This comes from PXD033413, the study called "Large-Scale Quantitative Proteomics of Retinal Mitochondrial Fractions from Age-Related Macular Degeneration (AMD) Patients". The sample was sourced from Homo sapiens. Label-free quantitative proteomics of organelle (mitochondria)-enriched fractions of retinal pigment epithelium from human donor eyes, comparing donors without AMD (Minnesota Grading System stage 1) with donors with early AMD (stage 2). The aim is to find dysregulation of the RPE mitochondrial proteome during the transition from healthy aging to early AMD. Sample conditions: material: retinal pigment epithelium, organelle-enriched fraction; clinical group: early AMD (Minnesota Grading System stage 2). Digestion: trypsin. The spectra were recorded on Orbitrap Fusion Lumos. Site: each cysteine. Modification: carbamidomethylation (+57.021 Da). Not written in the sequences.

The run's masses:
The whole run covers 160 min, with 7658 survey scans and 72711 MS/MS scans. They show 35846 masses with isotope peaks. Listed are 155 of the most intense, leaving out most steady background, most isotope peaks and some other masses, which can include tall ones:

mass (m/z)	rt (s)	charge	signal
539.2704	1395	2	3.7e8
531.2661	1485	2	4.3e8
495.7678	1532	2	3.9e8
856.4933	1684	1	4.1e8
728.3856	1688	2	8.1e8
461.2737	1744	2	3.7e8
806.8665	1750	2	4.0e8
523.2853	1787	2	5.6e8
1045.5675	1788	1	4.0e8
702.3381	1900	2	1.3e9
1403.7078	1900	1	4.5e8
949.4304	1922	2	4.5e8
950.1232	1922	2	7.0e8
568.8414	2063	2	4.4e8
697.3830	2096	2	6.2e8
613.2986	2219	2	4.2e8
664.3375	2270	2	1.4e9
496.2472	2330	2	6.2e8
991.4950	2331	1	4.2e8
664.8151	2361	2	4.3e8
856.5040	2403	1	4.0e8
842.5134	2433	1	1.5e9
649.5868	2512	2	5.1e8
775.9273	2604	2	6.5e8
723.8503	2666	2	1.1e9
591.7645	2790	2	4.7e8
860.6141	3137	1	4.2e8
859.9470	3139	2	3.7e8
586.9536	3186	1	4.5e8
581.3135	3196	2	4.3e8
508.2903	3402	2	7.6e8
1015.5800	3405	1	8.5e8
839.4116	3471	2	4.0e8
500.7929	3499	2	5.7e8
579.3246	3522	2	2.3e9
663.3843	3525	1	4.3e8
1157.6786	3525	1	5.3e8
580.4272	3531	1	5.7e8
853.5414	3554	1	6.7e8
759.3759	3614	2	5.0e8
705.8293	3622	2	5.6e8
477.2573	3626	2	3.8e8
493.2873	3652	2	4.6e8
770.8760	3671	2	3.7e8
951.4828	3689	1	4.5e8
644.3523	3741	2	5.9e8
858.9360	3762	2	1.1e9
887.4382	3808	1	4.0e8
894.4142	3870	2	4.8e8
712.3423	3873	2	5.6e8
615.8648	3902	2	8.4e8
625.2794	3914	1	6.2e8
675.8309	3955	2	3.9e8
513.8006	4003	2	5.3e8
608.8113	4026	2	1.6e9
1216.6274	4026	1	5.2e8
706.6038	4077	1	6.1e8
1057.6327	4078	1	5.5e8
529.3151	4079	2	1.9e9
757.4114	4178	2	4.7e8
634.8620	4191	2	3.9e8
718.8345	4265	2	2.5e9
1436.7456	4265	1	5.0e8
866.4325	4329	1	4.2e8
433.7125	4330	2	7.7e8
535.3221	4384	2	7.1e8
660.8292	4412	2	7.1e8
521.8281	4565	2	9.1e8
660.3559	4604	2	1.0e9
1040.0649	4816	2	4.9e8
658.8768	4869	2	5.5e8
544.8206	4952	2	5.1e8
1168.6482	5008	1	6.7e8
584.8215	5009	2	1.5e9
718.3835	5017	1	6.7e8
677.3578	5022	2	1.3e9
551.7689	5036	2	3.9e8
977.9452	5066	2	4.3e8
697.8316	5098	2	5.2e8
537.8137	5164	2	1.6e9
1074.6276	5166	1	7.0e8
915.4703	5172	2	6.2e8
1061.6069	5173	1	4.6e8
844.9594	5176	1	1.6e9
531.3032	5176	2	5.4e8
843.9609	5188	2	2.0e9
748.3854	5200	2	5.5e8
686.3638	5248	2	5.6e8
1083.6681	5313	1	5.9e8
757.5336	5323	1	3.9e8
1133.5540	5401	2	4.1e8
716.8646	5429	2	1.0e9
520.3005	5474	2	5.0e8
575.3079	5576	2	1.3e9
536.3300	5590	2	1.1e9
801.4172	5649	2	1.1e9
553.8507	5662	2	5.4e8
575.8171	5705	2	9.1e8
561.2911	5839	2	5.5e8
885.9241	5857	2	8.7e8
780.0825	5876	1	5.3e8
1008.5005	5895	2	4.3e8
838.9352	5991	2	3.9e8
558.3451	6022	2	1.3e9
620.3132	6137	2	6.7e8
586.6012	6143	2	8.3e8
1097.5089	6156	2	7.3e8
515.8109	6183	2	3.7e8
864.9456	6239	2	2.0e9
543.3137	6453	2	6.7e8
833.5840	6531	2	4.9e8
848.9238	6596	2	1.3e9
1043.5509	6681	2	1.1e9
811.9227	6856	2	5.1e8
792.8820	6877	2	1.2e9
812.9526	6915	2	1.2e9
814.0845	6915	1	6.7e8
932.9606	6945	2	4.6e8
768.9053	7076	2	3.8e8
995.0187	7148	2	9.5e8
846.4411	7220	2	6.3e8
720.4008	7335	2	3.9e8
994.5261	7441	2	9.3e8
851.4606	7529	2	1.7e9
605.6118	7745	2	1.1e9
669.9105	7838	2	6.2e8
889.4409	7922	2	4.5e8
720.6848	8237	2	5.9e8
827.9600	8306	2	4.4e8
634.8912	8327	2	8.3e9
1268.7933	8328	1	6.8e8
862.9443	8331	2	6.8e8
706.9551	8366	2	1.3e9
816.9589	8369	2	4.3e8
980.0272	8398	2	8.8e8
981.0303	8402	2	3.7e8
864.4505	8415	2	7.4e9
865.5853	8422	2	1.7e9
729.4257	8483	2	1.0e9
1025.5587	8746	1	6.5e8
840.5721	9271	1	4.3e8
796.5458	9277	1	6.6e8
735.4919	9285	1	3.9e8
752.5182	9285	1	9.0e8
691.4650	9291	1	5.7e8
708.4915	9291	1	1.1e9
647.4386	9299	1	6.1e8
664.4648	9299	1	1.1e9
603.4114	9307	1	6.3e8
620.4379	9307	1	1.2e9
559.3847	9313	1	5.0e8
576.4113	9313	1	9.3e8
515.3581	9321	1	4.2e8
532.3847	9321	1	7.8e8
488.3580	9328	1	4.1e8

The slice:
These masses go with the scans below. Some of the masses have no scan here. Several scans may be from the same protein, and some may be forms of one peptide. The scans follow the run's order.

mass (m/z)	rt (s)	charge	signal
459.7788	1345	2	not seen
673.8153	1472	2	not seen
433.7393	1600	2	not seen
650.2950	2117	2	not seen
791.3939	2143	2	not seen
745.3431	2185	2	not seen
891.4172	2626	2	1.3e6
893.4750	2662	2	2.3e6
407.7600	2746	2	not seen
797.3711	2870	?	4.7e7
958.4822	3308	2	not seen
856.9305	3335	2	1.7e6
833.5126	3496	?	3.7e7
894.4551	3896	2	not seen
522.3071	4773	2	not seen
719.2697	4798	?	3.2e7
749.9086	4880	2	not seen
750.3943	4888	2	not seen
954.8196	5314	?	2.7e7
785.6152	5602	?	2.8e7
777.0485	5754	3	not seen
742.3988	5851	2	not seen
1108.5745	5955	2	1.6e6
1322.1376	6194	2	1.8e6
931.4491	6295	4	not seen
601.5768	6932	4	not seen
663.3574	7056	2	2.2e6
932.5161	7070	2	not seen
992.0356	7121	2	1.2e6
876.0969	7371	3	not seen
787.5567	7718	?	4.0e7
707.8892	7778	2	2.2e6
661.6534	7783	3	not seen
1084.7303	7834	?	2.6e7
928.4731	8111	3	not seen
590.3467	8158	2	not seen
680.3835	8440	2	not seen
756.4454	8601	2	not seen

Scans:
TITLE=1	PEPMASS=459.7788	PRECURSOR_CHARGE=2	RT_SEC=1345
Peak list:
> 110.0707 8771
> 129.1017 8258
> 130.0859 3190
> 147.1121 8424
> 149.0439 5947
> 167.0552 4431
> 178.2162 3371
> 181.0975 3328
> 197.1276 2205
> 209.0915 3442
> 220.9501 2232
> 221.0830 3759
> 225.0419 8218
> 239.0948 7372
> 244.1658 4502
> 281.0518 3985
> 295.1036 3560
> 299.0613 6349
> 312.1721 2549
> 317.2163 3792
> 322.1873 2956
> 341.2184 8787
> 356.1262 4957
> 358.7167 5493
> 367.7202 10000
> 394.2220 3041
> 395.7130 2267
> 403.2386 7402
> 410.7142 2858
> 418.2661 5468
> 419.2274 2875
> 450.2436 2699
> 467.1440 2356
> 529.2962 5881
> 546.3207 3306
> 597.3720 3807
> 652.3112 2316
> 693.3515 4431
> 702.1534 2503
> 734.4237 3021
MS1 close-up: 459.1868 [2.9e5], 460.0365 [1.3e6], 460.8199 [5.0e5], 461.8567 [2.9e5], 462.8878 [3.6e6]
Top hit: LAHQKPPK
P(correct): 99%
Marked peaks: 110.0707 is imm H, 129.1017 is y1-H2O, 130.0859 is y1-NH3, 147.1121 is y1, 244.1658 is y2, 322.1873 is b3, 341.2184 is y3, 367.7202 is y6²⁺, 394.2220 is internal-HQK, 403.2386 is y7²⁺, 450.2436 is b4, 597.3720 is y5, 734.4237 is y6

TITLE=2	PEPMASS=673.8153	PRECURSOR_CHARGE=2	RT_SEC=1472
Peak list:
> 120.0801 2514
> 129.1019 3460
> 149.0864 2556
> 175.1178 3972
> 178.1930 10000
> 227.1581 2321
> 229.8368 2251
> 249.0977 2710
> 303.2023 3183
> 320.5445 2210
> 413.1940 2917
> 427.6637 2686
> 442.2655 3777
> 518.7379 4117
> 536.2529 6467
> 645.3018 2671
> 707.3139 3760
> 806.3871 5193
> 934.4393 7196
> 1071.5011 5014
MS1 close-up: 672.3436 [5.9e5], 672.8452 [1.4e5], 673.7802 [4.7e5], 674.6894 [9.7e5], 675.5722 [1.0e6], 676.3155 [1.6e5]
Top hit: FQHQVEMGSQR
P(correct): 99%
Marked peaks: 120.0801 is imm F, 175.1178 is y1, 413.1940 is b3, 536.2529 is y9²⁺, 707.3139 is y6, 806.3871 is y7, 934.4393 is y8, 1071.5011 is y9

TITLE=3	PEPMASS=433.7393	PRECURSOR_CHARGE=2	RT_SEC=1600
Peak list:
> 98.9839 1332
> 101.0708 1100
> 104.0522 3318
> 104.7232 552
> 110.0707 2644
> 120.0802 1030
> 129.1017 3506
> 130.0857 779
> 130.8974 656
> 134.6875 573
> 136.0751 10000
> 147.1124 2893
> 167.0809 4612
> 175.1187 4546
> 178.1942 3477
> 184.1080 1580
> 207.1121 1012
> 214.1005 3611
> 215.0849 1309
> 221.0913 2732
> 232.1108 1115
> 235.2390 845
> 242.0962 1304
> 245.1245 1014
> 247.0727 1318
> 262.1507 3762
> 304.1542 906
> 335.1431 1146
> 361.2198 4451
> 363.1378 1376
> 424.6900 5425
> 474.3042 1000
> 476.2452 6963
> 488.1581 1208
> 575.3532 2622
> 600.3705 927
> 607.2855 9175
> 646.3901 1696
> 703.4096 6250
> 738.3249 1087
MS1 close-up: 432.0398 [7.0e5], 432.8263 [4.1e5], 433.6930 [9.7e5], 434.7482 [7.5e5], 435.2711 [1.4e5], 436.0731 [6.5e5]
Top hit: YGATTVVR
P(correct): 99%
Marked peaks: 136.0751 is imm Y, 175.1187 is y1, 221.0913 is b2, 474.3042 is y4, 575.3532 is y5, 646.3901 is y6, 703.4096 is y7

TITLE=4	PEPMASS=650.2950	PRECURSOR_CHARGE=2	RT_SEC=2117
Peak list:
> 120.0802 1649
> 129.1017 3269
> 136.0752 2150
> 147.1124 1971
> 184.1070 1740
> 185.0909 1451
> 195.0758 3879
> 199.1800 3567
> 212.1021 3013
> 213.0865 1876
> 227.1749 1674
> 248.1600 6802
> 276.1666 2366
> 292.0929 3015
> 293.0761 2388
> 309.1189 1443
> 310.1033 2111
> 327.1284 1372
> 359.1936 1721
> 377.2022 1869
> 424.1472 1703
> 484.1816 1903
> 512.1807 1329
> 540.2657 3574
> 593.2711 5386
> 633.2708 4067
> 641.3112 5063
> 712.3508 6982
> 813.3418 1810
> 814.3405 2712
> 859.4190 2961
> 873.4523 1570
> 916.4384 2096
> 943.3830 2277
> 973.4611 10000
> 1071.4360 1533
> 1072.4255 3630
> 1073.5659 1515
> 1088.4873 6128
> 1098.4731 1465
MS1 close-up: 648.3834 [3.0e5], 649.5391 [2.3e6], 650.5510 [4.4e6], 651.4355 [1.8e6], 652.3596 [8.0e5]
Top hit: NPDGGFATYETK
P(correct): 99%
Marked peaks: 120.0802 is imm F, 129.1017 is y1-H2O, 136.0752 is imm Y, 147.1124 is y1, 184.1070 is a2, 185.0909 is internal-PD-CO, 195.0758 is b2-NH3, 212.1021 is b2, 213.0865 is internal-PD, 248.1600 is y2, 309.1189 is b3-H2O, 310.1033 is b3-NH3, 327.1284 is b3, 359.1936 is y3-H2O, 377.2022 is y3, 424.1472 is b5-NH3, 540.2657 is y4, 593.2711 is y11²⁺, 641.3112 is y5, 712.3508 is y6, 859.4190 is y7, 916.4384 is y8, 973.4611 is y9, 1088.4873 is y10

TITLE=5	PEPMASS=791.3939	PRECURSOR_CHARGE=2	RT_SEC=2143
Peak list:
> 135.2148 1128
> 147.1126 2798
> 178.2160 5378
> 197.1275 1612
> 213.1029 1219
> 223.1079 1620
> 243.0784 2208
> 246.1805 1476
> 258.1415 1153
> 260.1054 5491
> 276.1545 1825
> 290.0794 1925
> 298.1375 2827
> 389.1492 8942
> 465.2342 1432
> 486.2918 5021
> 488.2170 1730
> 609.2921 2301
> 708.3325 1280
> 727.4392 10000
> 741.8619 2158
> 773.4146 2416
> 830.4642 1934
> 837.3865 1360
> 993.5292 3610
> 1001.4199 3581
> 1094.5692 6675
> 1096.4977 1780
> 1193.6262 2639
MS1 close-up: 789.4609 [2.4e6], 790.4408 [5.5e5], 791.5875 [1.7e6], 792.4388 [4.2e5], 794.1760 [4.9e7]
Top hit: VCEVTYDKTPLEK
P(correct): 99%
Marked peaks: 147.1126 is y1, 258.1415 is y2-H2O, 260.1054 is b2, 276.1545 is y2, 290.0794 is internal-CE, 389.1492 is b3, 486.2918 is y4, 488.2170 is b4, 741.8619 is y12²⁺, 830.4642 is y7, 993.5292 is y8, 1094.5692 is y9, 1096.4977 is b9, 1193.6262 is y10

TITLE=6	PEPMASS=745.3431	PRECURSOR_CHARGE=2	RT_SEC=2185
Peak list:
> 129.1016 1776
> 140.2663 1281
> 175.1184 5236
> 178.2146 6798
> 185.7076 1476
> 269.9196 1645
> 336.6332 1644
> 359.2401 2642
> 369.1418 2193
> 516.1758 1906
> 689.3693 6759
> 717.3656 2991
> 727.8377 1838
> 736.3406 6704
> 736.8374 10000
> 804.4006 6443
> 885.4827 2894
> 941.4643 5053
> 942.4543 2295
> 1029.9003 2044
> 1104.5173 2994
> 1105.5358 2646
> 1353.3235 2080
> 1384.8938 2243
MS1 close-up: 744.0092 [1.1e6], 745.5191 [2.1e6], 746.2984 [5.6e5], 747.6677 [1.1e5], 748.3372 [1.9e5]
Top hit: QEQYHSWADVAR
P(correct): 90%
Marked peaks: 175.1184 is y1, 369.1418 is b3-NH3, 717.3656 is y6, 736.3406 is prec-H2O²⁺, 736.8374 is prec-H2O²⁺ 13C, 804.4006 is y7, 941.4643 is y8, 1104.5173 is y9

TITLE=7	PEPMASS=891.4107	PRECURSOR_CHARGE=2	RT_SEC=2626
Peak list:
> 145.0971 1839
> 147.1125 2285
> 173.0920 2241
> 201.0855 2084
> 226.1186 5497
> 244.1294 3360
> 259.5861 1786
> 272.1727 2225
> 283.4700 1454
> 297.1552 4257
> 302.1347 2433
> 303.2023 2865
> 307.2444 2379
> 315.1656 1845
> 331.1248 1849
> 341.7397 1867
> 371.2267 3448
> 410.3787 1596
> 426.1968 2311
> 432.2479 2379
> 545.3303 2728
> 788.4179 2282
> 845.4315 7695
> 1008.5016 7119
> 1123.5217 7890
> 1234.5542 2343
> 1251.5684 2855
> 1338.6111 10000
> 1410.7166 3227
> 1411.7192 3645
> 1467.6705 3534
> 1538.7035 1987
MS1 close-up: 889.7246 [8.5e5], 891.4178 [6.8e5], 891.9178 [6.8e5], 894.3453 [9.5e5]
Top hit: AATAESQDYGQDLEGVK
P(correct): 99%
Marked peaks: 145.0971 is internal-AT-CO, 147.1125 is y1, 173.0920 is internal-AT, 201.0855 is internal-AE, 226.1186 is b3-H2O, 244.1294 is b3, 297.1552 is b4-H2O, 302.1347 is internal-TAE, 303.2023 is y3, 315.1656 is b4, 331.1248 is internal-SQD, 426.1968 is b5-H2O, 432.2479 is y4, 545.3303 is y5, 788.4179 is y7, 845.4315 is y8, 1008.5016 is y9, 1123.5217 is y10, 1234.5542 is y11-NH3, 1251.5684 is y11, 1338.6111 is y12, 1467.6705 is y13, 1538.7035 is y14

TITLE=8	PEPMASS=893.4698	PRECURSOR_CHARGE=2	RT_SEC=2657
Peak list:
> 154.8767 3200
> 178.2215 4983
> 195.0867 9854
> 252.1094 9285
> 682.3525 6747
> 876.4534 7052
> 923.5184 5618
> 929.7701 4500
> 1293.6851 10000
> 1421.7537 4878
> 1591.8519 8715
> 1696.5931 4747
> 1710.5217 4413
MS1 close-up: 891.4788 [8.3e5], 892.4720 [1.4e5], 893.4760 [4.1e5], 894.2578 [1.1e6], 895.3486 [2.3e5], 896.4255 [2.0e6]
Top hit: GHGLQEQLQLHQLER
P(correct): 90%
Marked peaks: 195.0867 is b2, 252.1094 is b3, 682.3525 is y5, 923.5184 is y7, 1293.6851 is y10, 1421.7537 is y11, 1591.8519 is y13

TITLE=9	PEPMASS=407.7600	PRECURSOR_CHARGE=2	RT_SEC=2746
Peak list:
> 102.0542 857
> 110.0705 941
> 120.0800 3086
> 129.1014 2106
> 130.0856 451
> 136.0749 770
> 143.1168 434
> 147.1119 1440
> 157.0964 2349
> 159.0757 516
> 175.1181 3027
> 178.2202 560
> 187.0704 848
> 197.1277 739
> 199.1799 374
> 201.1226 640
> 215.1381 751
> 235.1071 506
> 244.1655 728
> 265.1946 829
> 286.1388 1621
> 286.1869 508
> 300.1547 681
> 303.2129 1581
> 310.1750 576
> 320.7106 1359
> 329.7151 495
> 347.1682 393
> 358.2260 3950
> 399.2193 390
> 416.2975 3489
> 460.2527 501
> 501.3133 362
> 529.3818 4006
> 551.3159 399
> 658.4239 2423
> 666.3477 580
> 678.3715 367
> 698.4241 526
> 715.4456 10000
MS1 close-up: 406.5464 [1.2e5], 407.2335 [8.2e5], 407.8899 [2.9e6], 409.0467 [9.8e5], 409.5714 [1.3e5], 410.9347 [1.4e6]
Top hit: DGLIIRK
P(correct): 35%
Other contenders: VADLRLK (25%); another sequence or form (40%)
Marked peaks, assuming the first: 129.1014 is y1-H2O, 130.0856 is y1-NH3, 147.1119 is y1, 265.1946 is y4²⁺, 286.1388 is b3, 286.1869 is y2-NH3, 303.2129 is y2, 399.2193 is b4, 416.2975 is y3, 529.3818 is y4

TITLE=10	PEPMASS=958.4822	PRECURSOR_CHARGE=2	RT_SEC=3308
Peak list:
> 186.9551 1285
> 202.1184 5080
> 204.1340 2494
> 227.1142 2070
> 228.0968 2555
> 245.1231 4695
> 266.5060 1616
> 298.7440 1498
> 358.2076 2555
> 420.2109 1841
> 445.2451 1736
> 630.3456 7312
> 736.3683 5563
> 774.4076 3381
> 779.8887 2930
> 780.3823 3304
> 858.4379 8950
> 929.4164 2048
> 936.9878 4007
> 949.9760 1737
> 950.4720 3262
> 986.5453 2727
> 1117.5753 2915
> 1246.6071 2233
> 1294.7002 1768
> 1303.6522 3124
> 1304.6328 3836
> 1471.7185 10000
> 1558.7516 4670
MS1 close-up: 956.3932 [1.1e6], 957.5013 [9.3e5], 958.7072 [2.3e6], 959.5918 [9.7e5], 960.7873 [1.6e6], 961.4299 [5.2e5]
Top hit: SR[Deamidated]LSPAGEMKPMPLSEGK
P(correct): 90%
Marked peaks: 204.1340 is y2, 227.1142 is b2-H2O, 228.0968 is b2-NH3, 245.1231 is b2, 358.2076 is b3, 420.2109 is y4, 445.2451 is b4, 630.3456 is y6, 736.3683 is y14²⁺, 779.8887 is y15²⁺, 858.4379 is y8, 949.9760 is prec-NH3²⁺, 950.4720 is prec-NH3²⁺ 13C, 986.5453 is y9, 1117.5753 is y10, 1246.6071 is y11, 1303.6522 is y12, 1471.7185 is y14, 1558.7516 is y15

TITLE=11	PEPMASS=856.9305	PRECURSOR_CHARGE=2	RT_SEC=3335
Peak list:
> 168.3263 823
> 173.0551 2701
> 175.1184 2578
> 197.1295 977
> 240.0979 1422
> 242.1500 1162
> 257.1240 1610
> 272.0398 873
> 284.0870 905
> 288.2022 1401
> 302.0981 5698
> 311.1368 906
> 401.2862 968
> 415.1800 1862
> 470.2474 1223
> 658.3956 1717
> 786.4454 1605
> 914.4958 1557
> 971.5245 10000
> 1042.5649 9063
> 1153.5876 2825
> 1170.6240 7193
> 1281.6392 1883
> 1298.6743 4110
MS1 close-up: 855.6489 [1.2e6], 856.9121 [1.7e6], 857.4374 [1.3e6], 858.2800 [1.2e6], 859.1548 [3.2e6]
Top hit: GDELQQAGQQEQLLR
P(correct): 99%
Marked peaks: 173.0551 is b2, 175.1184 is y1, 242.1500 is internal-LQ, 257.1240 is internal-QQ, 284.0870 is b3-H2O, 288.2022 is y2, 302.0981 is b3, 401.2862 is y3, 415.1800 is b4, 786.4454 is y6, 914.4958 is y7, 971.5245 is y8, 1042.5649 is y9, 1153.5876 is y10-NH3, 1170.6240 is y10, 1281.6392 is y11-NH3, 1298.6743 is y11

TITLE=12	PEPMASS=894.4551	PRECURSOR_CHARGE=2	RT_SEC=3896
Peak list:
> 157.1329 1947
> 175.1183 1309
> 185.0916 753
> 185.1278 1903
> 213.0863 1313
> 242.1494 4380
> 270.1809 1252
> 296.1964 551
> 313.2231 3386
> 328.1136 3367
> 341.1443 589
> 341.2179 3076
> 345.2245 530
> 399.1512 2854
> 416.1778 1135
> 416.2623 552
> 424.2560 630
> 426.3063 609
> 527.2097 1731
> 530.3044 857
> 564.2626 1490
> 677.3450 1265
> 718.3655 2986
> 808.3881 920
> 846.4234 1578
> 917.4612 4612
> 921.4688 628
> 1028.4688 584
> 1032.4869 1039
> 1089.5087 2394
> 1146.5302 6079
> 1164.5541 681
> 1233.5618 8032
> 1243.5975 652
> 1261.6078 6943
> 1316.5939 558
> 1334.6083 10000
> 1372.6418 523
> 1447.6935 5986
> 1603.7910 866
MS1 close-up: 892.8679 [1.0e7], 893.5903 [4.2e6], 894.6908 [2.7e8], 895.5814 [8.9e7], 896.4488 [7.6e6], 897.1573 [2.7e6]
Top hit: AIGVLTSGGDAQGMNAAVR
P(correct): 99%
Marked peaks: 157.1329 is a2, 175.1183 is y1, 185.1278 is b2, 242.1494 is b3, 270.1809 is internal-IGV, 313.2231 is a4, 341.2179 is b4, 345.2245 is y3, 416.2623 is y4, 530.3044 is y5, 718.3655 is y7, 846.4234 is y8, 917.4612 is y9, 1032.4869 is y10, 1089.5087 is y11, 1146.5302 is y12, 1233.5618 is y13, 1316.5939 is y14-H2O, 1334.6083 is y14, 1372.6418 is b15, 1447.6935 is y15, 1603.7910 is y17

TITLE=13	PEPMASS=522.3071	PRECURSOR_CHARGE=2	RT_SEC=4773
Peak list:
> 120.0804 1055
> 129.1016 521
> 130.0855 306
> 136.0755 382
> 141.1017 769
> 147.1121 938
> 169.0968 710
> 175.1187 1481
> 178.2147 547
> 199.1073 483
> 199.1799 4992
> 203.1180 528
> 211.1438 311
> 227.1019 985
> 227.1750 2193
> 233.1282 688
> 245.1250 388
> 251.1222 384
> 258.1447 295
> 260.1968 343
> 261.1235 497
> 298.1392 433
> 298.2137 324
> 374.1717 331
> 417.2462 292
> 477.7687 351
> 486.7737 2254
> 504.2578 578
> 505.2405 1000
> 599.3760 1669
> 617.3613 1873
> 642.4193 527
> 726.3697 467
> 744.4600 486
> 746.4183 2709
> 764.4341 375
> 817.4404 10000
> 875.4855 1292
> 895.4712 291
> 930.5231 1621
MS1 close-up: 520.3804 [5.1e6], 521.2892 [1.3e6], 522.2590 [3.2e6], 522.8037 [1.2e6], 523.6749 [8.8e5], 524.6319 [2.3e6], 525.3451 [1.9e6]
Top hit: LLAESLLER
P(correct): 99%
Marked peaks: 175.1187 is y1, 199.1799 is a2, 227.1750 is b2, 298.2137 is b3, 417.2462 is y3, 617.3613 is y5, 817.4404 is y7, 930.5231 is y8

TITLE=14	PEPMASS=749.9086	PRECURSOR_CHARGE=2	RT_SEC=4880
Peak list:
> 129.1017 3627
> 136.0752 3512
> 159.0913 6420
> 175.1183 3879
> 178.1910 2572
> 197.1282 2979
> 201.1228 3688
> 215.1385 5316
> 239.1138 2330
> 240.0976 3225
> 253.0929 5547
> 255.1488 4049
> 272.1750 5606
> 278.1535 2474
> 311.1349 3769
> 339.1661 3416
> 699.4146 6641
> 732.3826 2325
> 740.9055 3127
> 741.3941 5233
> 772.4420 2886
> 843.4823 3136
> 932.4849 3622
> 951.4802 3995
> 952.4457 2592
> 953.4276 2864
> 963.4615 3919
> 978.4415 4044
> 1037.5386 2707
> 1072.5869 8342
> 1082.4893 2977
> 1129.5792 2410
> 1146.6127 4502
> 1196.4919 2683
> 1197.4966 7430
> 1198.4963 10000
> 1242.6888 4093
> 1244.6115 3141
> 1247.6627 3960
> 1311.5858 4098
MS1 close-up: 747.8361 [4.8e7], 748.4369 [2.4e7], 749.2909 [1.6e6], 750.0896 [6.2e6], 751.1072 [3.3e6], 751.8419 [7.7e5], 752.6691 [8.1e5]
Top hit: QQAVTQAWAVLQR
P(correct): 90%
Marked peaks: 159.0913 is imm W, 175.1183 is y1, 239.1138 is b2-H2O, 240.0976 is b2-NH3, 311.1349 is b3-NH3, 740.9055 is prec-H2O²⁺, 741.3941 is prec-NH3²⁺, 772.4420 is y6, 843.4823 is y7, 1072.5869 is y9, 1242.6888 is y11

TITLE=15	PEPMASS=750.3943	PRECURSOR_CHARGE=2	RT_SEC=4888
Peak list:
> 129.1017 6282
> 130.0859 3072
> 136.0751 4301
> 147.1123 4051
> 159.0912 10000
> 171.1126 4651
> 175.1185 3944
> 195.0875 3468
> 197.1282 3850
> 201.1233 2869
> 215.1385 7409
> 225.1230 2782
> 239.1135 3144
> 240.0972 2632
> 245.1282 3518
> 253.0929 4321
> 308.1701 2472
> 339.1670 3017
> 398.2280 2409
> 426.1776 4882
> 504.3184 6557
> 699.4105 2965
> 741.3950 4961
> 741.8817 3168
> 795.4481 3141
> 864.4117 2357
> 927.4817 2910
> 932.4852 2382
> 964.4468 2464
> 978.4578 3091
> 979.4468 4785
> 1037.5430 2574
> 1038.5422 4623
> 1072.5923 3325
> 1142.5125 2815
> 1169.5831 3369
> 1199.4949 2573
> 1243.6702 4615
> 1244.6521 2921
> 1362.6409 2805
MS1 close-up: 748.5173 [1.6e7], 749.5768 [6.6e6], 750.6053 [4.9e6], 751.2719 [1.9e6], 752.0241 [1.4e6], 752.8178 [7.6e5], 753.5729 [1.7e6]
Top hit: QQWLQEGLELQK
P(correct): 60%
Other contenders: another sequence or form (40%)
Marked peaks: 129.1017 is y1-H2O, 130.0859 is y1-NH3, 147.1123 is y1, 159.0912 is imm W, 239.1135 is b2-H2O, 240.0972 is b2-NH3, 426.1776 is b3-NH3, 741.3950 is prec-H2O²⁺, 741.8817 is prec-NH3²⁺, 927.4817 is y8-NH3, 1243.6702 is y10

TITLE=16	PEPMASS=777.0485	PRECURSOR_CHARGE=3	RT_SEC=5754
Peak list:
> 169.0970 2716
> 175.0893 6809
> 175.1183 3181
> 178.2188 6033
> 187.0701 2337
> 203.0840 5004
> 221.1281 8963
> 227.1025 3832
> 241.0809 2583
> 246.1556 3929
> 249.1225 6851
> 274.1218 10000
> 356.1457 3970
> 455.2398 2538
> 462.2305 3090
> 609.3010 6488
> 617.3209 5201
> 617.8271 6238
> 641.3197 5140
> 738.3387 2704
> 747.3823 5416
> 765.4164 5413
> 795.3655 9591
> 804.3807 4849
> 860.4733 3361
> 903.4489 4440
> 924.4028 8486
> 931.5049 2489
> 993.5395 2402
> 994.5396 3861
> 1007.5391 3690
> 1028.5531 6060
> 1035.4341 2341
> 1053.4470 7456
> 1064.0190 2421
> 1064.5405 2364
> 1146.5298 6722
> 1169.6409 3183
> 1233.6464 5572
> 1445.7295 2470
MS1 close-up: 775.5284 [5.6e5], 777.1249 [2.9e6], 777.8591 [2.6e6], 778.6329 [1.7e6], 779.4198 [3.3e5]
Top hit: MAALASMAHGMAASPAILEETQK
P(correct): 90%
Marked peaks: 175.0893 is a2, 203.0840 is b2, 274.1218 is b3, 747.3823 is y6, 860.4733 is y7, 931.5049 is y8, 1028.5531 is y9, 1064.0190 is y21²⁺, 1445.7295 is y14
Probable second peptide in the scan: AFVHWYVGEGMEEGEFSEAR [z=3] - 175.1183 is y1, 246.1556 is y2, 455.2398 is b4, 462.2305 is y4, 609.3010 is y5, 641.3197 is b5, 738.3387 is y6, 804.3807 is b6, 903.4489 is b7, 924.4028 is y8, 1053.4470 is y9, 1146.5298 is b10

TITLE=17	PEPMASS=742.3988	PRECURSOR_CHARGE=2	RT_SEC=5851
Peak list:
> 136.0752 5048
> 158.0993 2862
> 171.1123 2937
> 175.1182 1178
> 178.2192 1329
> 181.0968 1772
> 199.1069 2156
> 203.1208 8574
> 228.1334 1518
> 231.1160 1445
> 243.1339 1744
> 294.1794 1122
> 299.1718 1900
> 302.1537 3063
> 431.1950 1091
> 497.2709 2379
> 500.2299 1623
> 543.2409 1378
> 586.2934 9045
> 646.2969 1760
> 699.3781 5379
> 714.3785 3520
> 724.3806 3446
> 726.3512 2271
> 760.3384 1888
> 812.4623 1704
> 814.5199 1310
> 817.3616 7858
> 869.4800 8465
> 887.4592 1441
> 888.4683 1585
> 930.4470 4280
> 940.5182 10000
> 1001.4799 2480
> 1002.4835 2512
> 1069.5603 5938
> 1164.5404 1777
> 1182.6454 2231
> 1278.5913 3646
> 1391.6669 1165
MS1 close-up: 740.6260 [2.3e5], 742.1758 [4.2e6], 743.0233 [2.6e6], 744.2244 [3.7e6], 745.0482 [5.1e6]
Top hit: LGMLEAGILPQEGR
P(correct): 99%
Marked peaks: 171.1123 is b2, 175.1182 is y1, 302.1537 is b3, 431.1950 is internal-GMLE, 586.2934 is y5, 699.3781 is y6, 812.4623 is y7, 869.4800 is y8, 940.5182 is y9, 1069.5603 is y10, 1182.6454 is y11

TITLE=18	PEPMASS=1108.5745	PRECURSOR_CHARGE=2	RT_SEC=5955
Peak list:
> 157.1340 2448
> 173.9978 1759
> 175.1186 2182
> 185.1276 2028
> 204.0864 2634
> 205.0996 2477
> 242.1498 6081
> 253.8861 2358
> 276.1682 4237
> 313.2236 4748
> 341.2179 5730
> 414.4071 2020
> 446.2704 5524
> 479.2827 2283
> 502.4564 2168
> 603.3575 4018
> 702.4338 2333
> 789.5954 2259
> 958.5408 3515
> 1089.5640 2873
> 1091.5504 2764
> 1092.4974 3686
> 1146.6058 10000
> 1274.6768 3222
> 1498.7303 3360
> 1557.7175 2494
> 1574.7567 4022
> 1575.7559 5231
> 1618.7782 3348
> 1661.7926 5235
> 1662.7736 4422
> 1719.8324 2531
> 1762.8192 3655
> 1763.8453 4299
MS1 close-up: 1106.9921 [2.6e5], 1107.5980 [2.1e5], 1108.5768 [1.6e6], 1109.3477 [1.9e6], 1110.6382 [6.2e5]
Compared with scan 12, the neutral mass is about 428.24 Da heavier. The peaks in common include that scan's b2, b3, b4 and y1. Moved by the same mass: scan 12's y5 to 958.5408 (y9 here), y7 to 1146.6058 (y11 here), y8 to 1274.6768 (y12 here), y12 to 1574.7567 (y16 here), y13 to 1661.7926 (y17 here).
Top hit: AIGVLTSGGDAQGMNAAVR[Deamidated]AVTR
P(correct): 90%
Marked peaks: 157.1340 is a2, 175.1186 is y1, 185.1276 is b2, 242.1498 is b3, 276.1682 is y2, 313.2236 is a4, 341.2179 is b4, 446.2704 is y4, 603.3575 is y5, 702.4338 is y6, 958.5408 is y9, 1089.5640 is y10, 1146.6058 is y11, 1274.6768 is y12, 1557.7175 is y16-NH3, 1574.7567 is y16, 1575.7559 is y16 13C, 1661.7926 is y17, 1762.8192 is y18

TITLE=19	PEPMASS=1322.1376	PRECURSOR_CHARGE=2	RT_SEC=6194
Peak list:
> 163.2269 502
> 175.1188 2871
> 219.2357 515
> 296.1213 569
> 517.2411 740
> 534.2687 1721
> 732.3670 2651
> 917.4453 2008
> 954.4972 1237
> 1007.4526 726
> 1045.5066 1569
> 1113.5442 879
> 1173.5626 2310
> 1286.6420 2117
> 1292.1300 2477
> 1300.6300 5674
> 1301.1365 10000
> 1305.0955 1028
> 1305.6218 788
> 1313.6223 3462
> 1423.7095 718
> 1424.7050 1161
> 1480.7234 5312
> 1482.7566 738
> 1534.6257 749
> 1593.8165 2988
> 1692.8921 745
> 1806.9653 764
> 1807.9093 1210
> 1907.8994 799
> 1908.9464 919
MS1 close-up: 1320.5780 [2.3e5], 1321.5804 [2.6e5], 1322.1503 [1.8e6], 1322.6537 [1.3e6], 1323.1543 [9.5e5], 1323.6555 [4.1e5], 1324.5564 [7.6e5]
Top hit: GVFDCRTN[Deamidated]VLGHLQQGGAPTPFDR
P(correct): 90%
Marked peaks: 175.1188 is y1, 517.2411 is y4-NH3, 534.2687 is y4, 732.3670 is y6, 917.4453 is y9, 1045.5066 is y10, 1173.5626 is y11, 1286.6420 is y12, 1313.6223 is prec-NH3²⁺, 1423.7095 is y13, 1424.7050 is y13 13C, 1480.7234 is y14, 1593.8165 is y15, 1692.8921 is y16, 1807.9093 is y17, 1908.9464 is y18

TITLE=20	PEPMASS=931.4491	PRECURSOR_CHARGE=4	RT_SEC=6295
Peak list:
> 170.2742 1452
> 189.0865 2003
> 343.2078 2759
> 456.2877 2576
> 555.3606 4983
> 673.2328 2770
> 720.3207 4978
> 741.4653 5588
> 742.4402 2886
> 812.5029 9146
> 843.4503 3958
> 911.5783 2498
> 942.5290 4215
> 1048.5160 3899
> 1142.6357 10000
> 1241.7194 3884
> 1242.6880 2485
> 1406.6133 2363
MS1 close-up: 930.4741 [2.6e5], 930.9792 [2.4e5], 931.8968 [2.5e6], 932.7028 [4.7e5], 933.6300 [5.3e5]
Top hit: SENNSSNSDIVHVEKEEVPEGMEEAAVASVVLPAR
P(correct): 60%
Other contenders: another sequence or form (40%)
Marked peaks: 189.0865 is a2, 343.2078 is y3, 456.2877 is y4, 555.3606 is y5, 741.4653 is y7, 812.5029 is y8, 911.5783 is y9, 1406.6133 is b26²⁺

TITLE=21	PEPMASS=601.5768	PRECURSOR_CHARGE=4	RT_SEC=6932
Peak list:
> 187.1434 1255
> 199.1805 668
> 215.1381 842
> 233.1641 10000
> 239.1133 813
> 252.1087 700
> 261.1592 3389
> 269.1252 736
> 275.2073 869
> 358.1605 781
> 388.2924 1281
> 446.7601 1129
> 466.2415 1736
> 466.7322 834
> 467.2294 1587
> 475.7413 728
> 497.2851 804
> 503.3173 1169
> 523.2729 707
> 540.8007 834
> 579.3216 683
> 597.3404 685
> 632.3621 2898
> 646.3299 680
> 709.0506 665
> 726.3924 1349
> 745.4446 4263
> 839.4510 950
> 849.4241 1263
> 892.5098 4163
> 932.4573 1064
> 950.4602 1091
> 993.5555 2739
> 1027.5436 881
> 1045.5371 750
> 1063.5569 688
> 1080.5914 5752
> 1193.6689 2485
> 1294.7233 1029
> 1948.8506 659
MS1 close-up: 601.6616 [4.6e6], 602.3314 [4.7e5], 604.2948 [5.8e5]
Top hit: FLITHNPTNATLSTFIEDLKK
P(correct): 99%
Marked peaks: 187.1434 is internal-IT-CO, 215.1381 is internal-IT, 233.1641 is a2, 239.1133 is internal-TH, 252.1087 is internal-HN, 261.1592 is b2, 275.2073 is y2, 358.1605 is internal-IED, 388.2924 is y3, 446.7601 is y7²⁺, 466.2415 is internal-ITHN, 497.2851 is y8²⁺, 503.3173 is y4, 540.8007 is y9²⁺, 597.3404 is y10²⁺, 632.3621 is y5, 726.3924 is b6, 745.4446 is y6, 839.4510 is y15²⁺, 892.5098 is y7, 993.5555 is y8, 1063.5569 is y9-NH3, 1080.5914 is y9, 1193.6689 is y10, 1294.7233 is y11

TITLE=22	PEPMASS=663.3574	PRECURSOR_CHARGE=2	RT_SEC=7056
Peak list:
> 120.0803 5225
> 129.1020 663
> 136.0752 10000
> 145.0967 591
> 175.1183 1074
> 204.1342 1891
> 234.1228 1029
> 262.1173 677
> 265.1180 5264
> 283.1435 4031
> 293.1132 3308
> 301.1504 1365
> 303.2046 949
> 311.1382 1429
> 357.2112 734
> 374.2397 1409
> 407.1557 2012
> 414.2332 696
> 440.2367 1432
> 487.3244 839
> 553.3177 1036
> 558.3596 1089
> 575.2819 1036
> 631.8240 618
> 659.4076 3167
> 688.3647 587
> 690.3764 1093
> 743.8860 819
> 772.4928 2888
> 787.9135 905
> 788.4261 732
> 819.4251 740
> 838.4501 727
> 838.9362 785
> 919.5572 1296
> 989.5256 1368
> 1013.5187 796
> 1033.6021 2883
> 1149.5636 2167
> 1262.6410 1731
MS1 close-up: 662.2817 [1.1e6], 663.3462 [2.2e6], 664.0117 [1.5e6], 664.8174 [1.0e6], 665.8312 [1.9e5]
Top hit: YENFLTALAVGK
P(correct): 99%
Marked peaks: 120.0803 is imm F, 129.1020 is y1-H2O, 136.0752 is imm Y, 204.1342 is y2, 234.1228 is internal-NF-CO, 262.1173 is internal-NF, 265.1180 is a2, 293.1132 is b2, 303.2046 is y3, 357.2112 is y4-NH3, 374.2397 is y4, 407.1557 is b3, 487.3244 is y5, 558.3596 is y6, 659.4076 is y7, 772.4928 is y8, 919.5572 is y9, 1033.6021 is y10

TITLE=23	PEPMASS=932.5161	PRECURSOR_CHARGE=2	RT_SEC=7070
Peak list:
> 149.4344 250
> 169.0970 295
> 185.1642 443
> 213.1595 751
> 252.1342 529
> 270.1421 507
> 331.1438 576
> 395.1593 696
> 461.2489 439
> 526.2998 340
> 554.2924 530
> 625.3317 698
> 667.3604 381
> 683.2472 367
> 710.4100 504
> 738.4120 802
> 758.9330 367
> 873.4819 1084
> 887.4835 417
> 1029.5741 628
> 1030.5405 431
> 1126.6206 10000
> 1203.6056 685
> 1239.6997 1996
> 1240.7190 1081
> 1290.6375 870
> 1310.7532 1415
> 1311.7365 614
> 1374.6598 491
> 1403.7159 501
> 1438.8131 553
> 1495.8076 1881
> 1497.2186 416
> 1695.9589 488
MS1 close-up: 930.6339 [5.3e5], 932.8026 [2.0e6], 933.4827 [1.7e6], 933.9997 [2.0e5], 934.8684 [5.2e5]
Top hit: APTVGQALPGVGELLGTQR
P(correct): 99%
Marked peaks: 169.0970 is b2, 252.1342 is b3-H2O, 270.1421 is b3, 461.2489 is y4, 526.2998 is a6, 554.2924 is b6, 625.3317 is b7, 738.4120 is b8, 873.4819 is y8, 1029.5741 is y10, 1126.6206 is y11, 1239.6997 is y12, 1310.7532 is y13, 1438.8131 is y14, 1495.8076 is y15, 1695.9589 is y17

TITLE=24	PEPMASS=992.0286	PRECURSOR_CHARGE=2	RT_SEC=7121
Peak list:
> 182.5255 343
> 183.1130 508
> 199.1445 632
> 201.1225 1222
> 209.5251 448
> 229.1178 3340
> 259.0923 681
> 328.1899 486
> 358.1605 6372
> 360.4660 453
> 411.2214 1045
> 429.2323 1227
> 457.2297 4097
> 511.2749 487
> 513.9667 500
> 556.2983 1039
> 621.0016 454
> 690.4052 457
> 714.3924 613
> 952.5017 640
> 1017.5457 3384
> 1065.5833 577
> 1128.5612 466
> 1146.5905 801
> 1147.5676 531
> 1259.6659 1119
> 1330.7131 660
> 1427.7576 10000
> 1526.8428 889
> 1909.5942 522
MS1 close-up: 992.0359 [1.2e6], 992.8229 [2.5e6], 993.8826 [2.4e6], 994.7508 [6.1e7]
Top hit: VEEVVPALEPTETLLSEK
P(correct): 99%
Marked peaks: 199.1445 is internal-VV, 201.1225 is a2, 229.1178 is b2, 259.0923 is internal-EE, 328.1899 is internal-EVV, 358.1605 is b3, 411.2214 is internal-PALE, 429.2323 is a4, 457.2297 is b4, 556.2983 is b5, 690.4052 is y6, 714.3924 is y13²⁺, 1017.5457 is y9, 1146.5905 is y10, 1259.6659 is y11, 1330.7131 is y12, 1427.7576 is y13, 1526.8428 is y14

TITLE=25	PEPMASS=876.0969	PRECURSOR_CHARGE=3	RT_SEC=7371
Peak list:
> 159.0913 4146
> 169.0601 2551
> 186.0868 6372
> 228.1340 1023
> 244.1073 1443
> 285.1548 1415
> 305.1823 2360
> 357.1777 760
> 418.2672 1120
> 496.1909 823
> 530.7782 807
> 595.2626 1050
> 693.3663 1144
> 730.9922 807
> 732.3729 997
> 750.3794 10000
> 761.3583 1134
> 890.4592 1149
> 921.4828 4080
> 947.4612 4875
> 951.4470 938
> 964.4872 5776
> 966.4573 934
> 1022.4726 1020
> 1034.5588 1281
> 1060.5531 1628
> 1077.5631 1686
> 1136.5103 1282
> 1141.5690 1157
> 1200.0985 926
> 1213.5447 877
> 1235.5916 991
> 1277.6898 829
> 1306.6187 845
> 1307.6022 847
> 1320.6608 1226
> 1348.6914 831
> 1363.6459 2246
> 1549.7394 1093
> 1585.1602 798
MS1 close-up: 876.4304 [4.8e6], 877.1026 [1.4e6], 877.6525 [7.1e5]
Top hit: GQVQEVGWHDVAGWLGR[Deamidated]GGSMLGTK
P(correct): 90%
Marked peaks: 159.0913 is imm W, 169.0601 is b2-NH3, 186.0868 is b2, 228.1340 is internal-QV, 244.1073 is internal-GW, 285.1548 is b3, 305.1823 is y3, 357.1777 is internal-VQE, 418.2672 is y4, 496.1909 is internal-GWHD, 530.7782 is y11-NH3²⁺, 693.3663 is y7, 732.3729 is y8-H2O, 750.3794 is y8, 947.4612 is y10-NH3, 964.4872 is y10, 1060.5531 is y11-NH3, 1077.5631 is y11, 1136.5103 is b10, 1235.5916 is b11, 1306.6187 is b12, 1320.6608 is y13, 1363.6459 is b13, 1549.7394 is b14

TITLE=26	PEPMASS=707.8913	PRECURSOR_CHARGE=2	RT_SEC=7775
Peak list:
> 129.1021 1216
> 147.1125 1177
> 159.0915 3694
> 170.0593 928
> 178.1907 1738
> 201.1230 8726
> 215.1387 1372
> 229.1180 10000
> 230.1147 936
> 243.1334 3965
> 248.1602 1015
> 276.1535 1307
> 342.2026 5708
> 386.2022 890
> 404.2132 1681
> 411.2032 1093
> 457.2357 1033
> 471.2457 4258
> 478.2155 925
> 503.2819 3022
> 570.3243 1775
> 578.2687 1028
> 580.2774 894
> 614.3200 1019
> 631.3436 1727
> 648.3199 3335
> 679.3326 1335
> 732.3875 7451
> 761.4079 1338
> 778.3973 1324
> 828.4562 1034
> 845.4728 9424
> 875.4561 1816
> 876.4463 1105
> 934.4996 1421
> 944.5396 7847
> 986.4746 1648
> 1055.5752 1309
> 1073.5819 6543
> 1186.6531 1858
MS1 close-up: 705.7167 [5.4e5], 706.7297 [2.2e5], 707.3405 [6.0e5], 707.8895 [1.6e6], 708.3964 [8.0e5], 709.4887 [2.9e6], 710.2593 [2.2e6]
Top hit: DLLEVLTQVQEK
P(correct): 99%
Marked peaks: 129.1021 is y1-H2O, 147.1125 is y1, 201.1230 is a2, 215.1387 is internal-LT, 229.1180 is b2, 230.1147 is internal-TQ, 243.1334 is internal-LE, 276.1535 is y2, 342.2026 is b3, 386.2022 is y3-H2O, 404.2132 is y3, 471.2457 is b4, 503.2819 is y4, 631.3436 is y5, 732.3875 is y6, 845.4728 is y7, 944.5396 is y8, 1055.5752 is y9-H2O, 1073.5819 is y9

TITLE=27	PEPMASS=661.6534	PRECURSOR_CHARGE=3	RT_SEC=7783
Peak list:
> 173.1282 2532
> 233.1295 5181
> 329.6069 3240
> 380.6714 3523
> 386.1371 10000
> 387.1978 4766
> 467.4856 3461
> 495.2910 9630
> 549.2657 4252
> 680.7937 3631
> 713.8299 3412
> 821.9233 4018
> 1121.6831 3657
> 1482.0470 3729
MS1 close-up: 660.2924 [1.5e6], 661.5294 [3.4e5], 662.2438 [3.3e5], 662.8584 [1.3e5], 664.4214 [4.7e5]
Top hit: DGITVVDWPFDDGAPPPGK
P(correct): 60%
Other contenders: another sequence or form (40%)
Marked peaks: 495.2910 is y5, 549.2657 is y11²⁺

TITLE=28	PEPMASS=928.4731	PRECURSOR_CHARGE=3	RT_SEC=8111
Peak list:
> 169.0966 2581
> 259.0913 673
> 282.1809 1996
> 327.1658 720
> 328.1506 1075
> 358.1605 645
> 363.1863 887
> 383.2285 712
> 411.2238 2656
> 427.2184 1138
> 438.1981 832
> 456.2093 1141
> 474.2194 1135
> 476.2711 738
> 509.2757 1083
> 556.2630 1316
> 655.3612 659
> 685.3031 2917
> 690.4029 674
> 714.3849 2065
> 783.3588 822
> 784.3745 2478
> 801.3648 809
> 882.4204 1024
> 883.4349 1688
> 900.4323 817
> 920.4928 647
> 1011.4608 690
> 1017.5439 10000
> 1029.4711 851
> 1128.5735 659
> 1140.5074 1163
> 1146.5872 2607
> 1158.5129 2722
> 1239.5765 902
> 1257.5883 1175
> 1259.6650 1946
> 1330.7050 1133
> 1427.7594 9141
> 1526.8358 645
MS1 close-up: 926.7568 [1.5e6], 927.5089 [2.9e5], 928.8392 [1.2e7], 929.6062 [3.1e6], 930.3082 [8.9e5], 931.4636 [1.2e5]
Relative to scan 24, the neutral mass is about 800.35 Da heavier. Recurring here: that scan's y6, y9, y10, y11, y12, y13, y13²⁺ and y14. Moved by the same mass: that scan's b2 to 1029.4711 (b10 here), b3 to 1158.5129 (b11 here), b4 to 1257.5883 (b12 here).
Top hit: AATTEPTEVEEVVPALEPTETLLSEK
P(correct): 99%
Marked peaks: 169.0966 is internal-PA, 259.0913 is internal-EE, 282.1809 is internal-PAL, 327.1658 is b4-H2O, 328.1506 is internal-TEP, 358.1605 is internal-EVE, 363.1863 is y3, 411.2238 is internal-PALE, 427.2184 is internal-PTEV, 456.2093 is b5-H2O, 474.2194 is b5, 476.2711 is y4, 509.2757 is y9²⁺, 556.2630 is internal-PTEVE, 655.3612 is internal-PTETLL, 685.3031 is internal-PTEVEE, 690.4029 is y6, 714.3849 is y13²⁺, 801.3648 is b8, 882.4204 is b9-H2O, 900.4323 is b9, 920.4928 is y8, 1011.4608 is b10-H2O, 1017.5439 is y9, 1029.4711 is b10, 1128.5735 is y10-H2O, 1140.5074 is b11-H2O, 1146.5872 is y10, 1158.5129 is b11, 1239.5765 is b12-H2O, 1257.5883 is b12, 1259.6650 is y11, 1330.7050 is y12, 1427.7594 is y13, 1526.8358 is y14

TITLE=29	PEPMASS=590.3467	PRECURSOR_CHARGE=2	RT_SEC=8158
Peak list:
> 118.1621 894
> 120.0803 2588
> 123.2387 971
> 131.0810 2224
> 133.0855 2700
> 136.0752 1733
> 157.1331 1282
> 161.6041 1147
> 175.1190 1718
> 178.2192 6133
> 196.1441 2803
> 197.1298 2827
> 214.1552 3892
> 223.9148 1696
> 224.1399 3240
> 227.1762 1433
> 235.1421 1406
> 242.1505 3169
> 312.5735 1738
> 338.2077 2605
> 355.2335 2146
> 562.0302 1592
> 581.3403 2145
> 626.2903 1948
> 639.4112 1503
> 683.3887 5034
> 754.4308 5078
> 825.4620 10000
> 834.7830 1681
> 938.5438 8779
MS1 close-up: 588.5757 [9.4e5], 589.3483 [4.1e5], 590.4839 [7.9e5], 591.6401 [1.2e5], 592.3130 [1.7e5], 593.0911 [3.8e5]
Top hit: QLLAAFTIFR
P(correct): 99%
Marked peaks: 120.0803 is imm F, 175.1190 is y1, 214.1552 is a2, 224.1399 is b2-H2O, 227.1762 is internal-LL, 242.1505 is b2, 338.2077 is b3-NH3, 355.2335 is b3, 581.3403 is prec-H2O²⁺, 683.3887 is y5, 754.4308 is y6, 825.4620 is y7, 938.5438 is y8

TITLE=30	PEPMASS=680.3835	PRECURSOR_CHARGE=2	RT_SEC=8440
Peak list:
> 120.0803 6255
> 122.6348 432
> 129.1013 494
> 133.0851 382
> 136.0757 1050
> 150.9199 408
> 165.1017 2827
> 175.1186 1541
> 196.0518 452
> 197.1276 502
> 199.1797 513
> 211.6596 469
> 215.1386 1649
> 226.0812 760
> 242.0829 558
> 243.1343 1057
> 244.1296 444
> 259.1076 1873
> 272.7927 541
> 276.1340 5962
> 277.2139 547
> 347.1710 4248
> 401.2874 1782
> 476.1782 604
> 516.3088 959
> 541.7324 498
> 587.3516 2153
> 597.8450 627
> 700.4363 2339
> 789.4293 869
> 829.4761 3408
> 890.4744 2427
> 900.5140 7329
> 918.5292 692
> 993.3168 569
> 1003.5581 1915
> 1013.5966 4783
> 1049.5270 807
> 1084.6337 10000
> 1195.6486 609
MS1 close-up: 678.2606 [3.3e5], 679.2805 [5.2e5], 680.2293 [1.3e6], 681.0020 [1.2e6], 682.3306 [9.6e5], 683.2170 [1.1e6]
Top hit: FQALAEIADILR
P(correct): 99%
Marked peaks: 120.0803 is imm F, 175.1186 is y1, 215.1386 is internal-EI-CO, 243.1343 is internal-EI, 259.1076 is b2-NH3, 276.1340 is b2, 347.1710 is b3, 401.2874 is y3, 516.3088 is y4, 587.3516 is y5, 597.8450 is y11-H2O²⁺, 700.4363 is y6, 829.4761 is y7, 900.5140 is y8, 1013.5966 is y9, 1084.6337 is y10

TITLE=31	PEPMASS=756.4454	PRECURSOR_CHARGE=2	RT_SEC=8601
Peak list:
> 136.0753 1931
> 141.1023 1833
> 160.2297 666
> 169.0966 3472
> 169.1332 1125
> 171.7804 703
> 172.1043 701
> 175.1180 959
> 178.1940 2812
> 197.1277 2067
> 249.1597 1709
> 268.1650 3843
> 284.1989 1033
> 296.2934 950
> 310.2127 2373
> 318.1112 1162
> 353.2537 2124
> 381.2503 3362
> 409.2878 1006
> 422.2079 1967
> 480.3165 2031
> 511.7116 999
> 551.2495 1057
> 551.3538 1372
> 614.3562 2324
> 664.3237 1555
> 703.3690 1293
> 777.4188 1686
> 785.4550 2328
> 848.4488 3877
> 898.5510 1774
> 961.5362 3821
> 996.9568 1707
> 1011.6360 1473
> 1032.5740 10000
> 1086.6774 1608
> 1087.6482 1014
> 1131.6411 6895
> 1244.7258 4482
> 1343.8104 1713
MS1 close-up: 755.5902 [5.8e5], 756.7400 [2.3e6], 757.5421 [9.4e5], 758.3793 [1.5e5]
Top hit: APVLVALALIESGMK
P(correct): 99%
Marked peaks: 141.1023 is a2, 169.0966 is b2, 169.1332 is internal-PV-CO, 197.1277 is internal-PV, 268.1650 is b3, 284.1989 is internal-LVA, 310.2127 is internal-PVL, 353.2537 is a4, 381.2503 is b4, 422.2079 is y4, 480.3165 is b5, 551.2495 is y5, 551.3538 is b6, 614.3562 is y12-NH3²⁺, 777.4188 is y7, 848.4488 is y8, 961.5362 is y9, 1032.5740 is y10, 1131.6411 is y11, 1244.7258 is y12

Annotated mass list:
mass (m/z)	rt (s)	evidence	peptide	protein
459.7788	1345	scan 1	LAHQKPPK	PFKL
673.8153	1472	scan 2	FQHQVEMGSQR	SPTBN5
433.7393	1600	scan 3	YGATTVVR	PTP4A3
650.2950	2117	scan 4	NPDGGFATYETK	LSS
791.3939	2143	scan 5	VCEVTYDKTPLEK	PTP4A3
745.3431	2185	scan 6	QEQYHSWADVAR	SPTBN5
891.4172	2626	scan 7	AATAESQDYGQDLEGVK	SPTBN5
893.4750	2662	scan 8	GHGLQEQLQLHQLER	SPTBN5
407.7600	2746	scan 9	DGLIIRK (only a guess)	-
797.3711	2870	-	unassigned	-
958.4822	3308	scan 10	SR[Deamidated]LSPAGEMKPMPLSEGK	BCL2L13
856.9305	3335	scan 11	GDELQQAGQQEQLLR	SPTBN5
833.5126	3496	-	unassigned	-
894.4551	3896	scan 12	AIGVLTSGGDAQGMNAAVR	PFKL (or a close relative)
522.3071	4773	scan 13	LLAESLLER	SPTBN5
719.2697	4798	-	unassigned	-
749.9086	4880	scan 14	QQAVTQAWAVLQR	SPTBN5
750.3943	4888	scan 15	QQWLQEGLELQK (uncertain)	SPTBN5, if the peptide is right
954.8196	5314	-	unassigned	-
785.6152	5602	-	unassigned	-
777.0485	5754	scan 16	MAALASMAHGMAASPAILEETQK	SPTBN5
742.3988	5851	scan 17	LGMLEAGILPQEGR	SPTBN5
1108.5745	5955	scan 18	AIGVLTSGGDAQGMNAAVR[Deamidated]AVTR	PFKL
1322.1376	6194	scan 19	GVFDCRTN[Deamidated]VLGHLQQGGAPTPFDR	PFKL
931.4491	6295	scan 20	SENNSSNSDIVHVEKEEVPEGMEEAAVASVVLPAR (uncertain)	BCL2L13, if the peptide is right
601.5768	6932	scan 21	FLITHNPTNATLSTFIEDLKK	PTP4A3
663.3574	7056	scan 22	YENFLTALAVGK	SPTBN5
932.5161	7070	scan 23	APTVGQALPGVGELLGTQR	SPTBN5
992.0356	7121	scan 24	VEEVVPALEPTETLLSEK	BCL2L13
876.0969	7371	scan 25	GQVQEVGWHDVAGWLGR[Deamidated]GGSMLGTK	PFKL
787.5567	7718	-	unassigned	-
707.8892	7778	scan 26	DLLEVLTQVQEK	SPTBN5
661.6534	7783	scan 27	DGITVVDWPFDDGAPPPGK (uncertain)	PTP4A3, if the peptide is right
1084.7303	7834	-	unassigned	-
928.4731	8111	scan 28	AATTEPTEVEEVVPALEPTETLLSEK	BCL2L13
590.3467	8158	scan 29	QLLAAFTIFR	SPTBN5
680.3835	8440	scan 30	FQALAEIADILR	SPTBN5
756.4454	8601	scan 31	APVLVALALIESGMK	PTP4A3

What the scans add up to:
- Scans 1, 12, 18, 19 and 25: 5 peptides of ATP-dependent 6-phosphofructokinase, liver type (PFKL, P17858). These scans cover residues 17-39, 388-395, 445-469 and 649-672 of its 780 residues. 1 of the peptides could also come from a close relative.
- Scans 2, 6, 7, 8, 11, 13, 14, 16, 17, 22, 23, 26, 29 and 30: 14 peptides of Spectrin beta chain, non-erythrocytic 5 (SPTBN5, Q9NRC6). These scans cover residues 343-352, 469-506, 936-947, 1412-1426, 1475-1497, 1776-1786, 1792-1800, 1845-1856, 1918-1930, 2812-2830, 3098-3112 and 3125-3141 of its 3674 residues. Scan 15 may belong here too.
- Scans 3, 5, 21 and 31: 4 peptides of Protein tyrosine phosphatase type IVA 3 (PTP4A3, O75365). These scans cover residues 19-60 and 111-125 of its 173 residues. Scan 27 may belong here too.
- Scans 10, 24 and 28: 3 peptides of Bcl-2-like protein 13 (BCL2L13, Q9BXK5). These scans cover residues 387-412 and 441-458 of its 485 residues. Scan 20 may belong here too.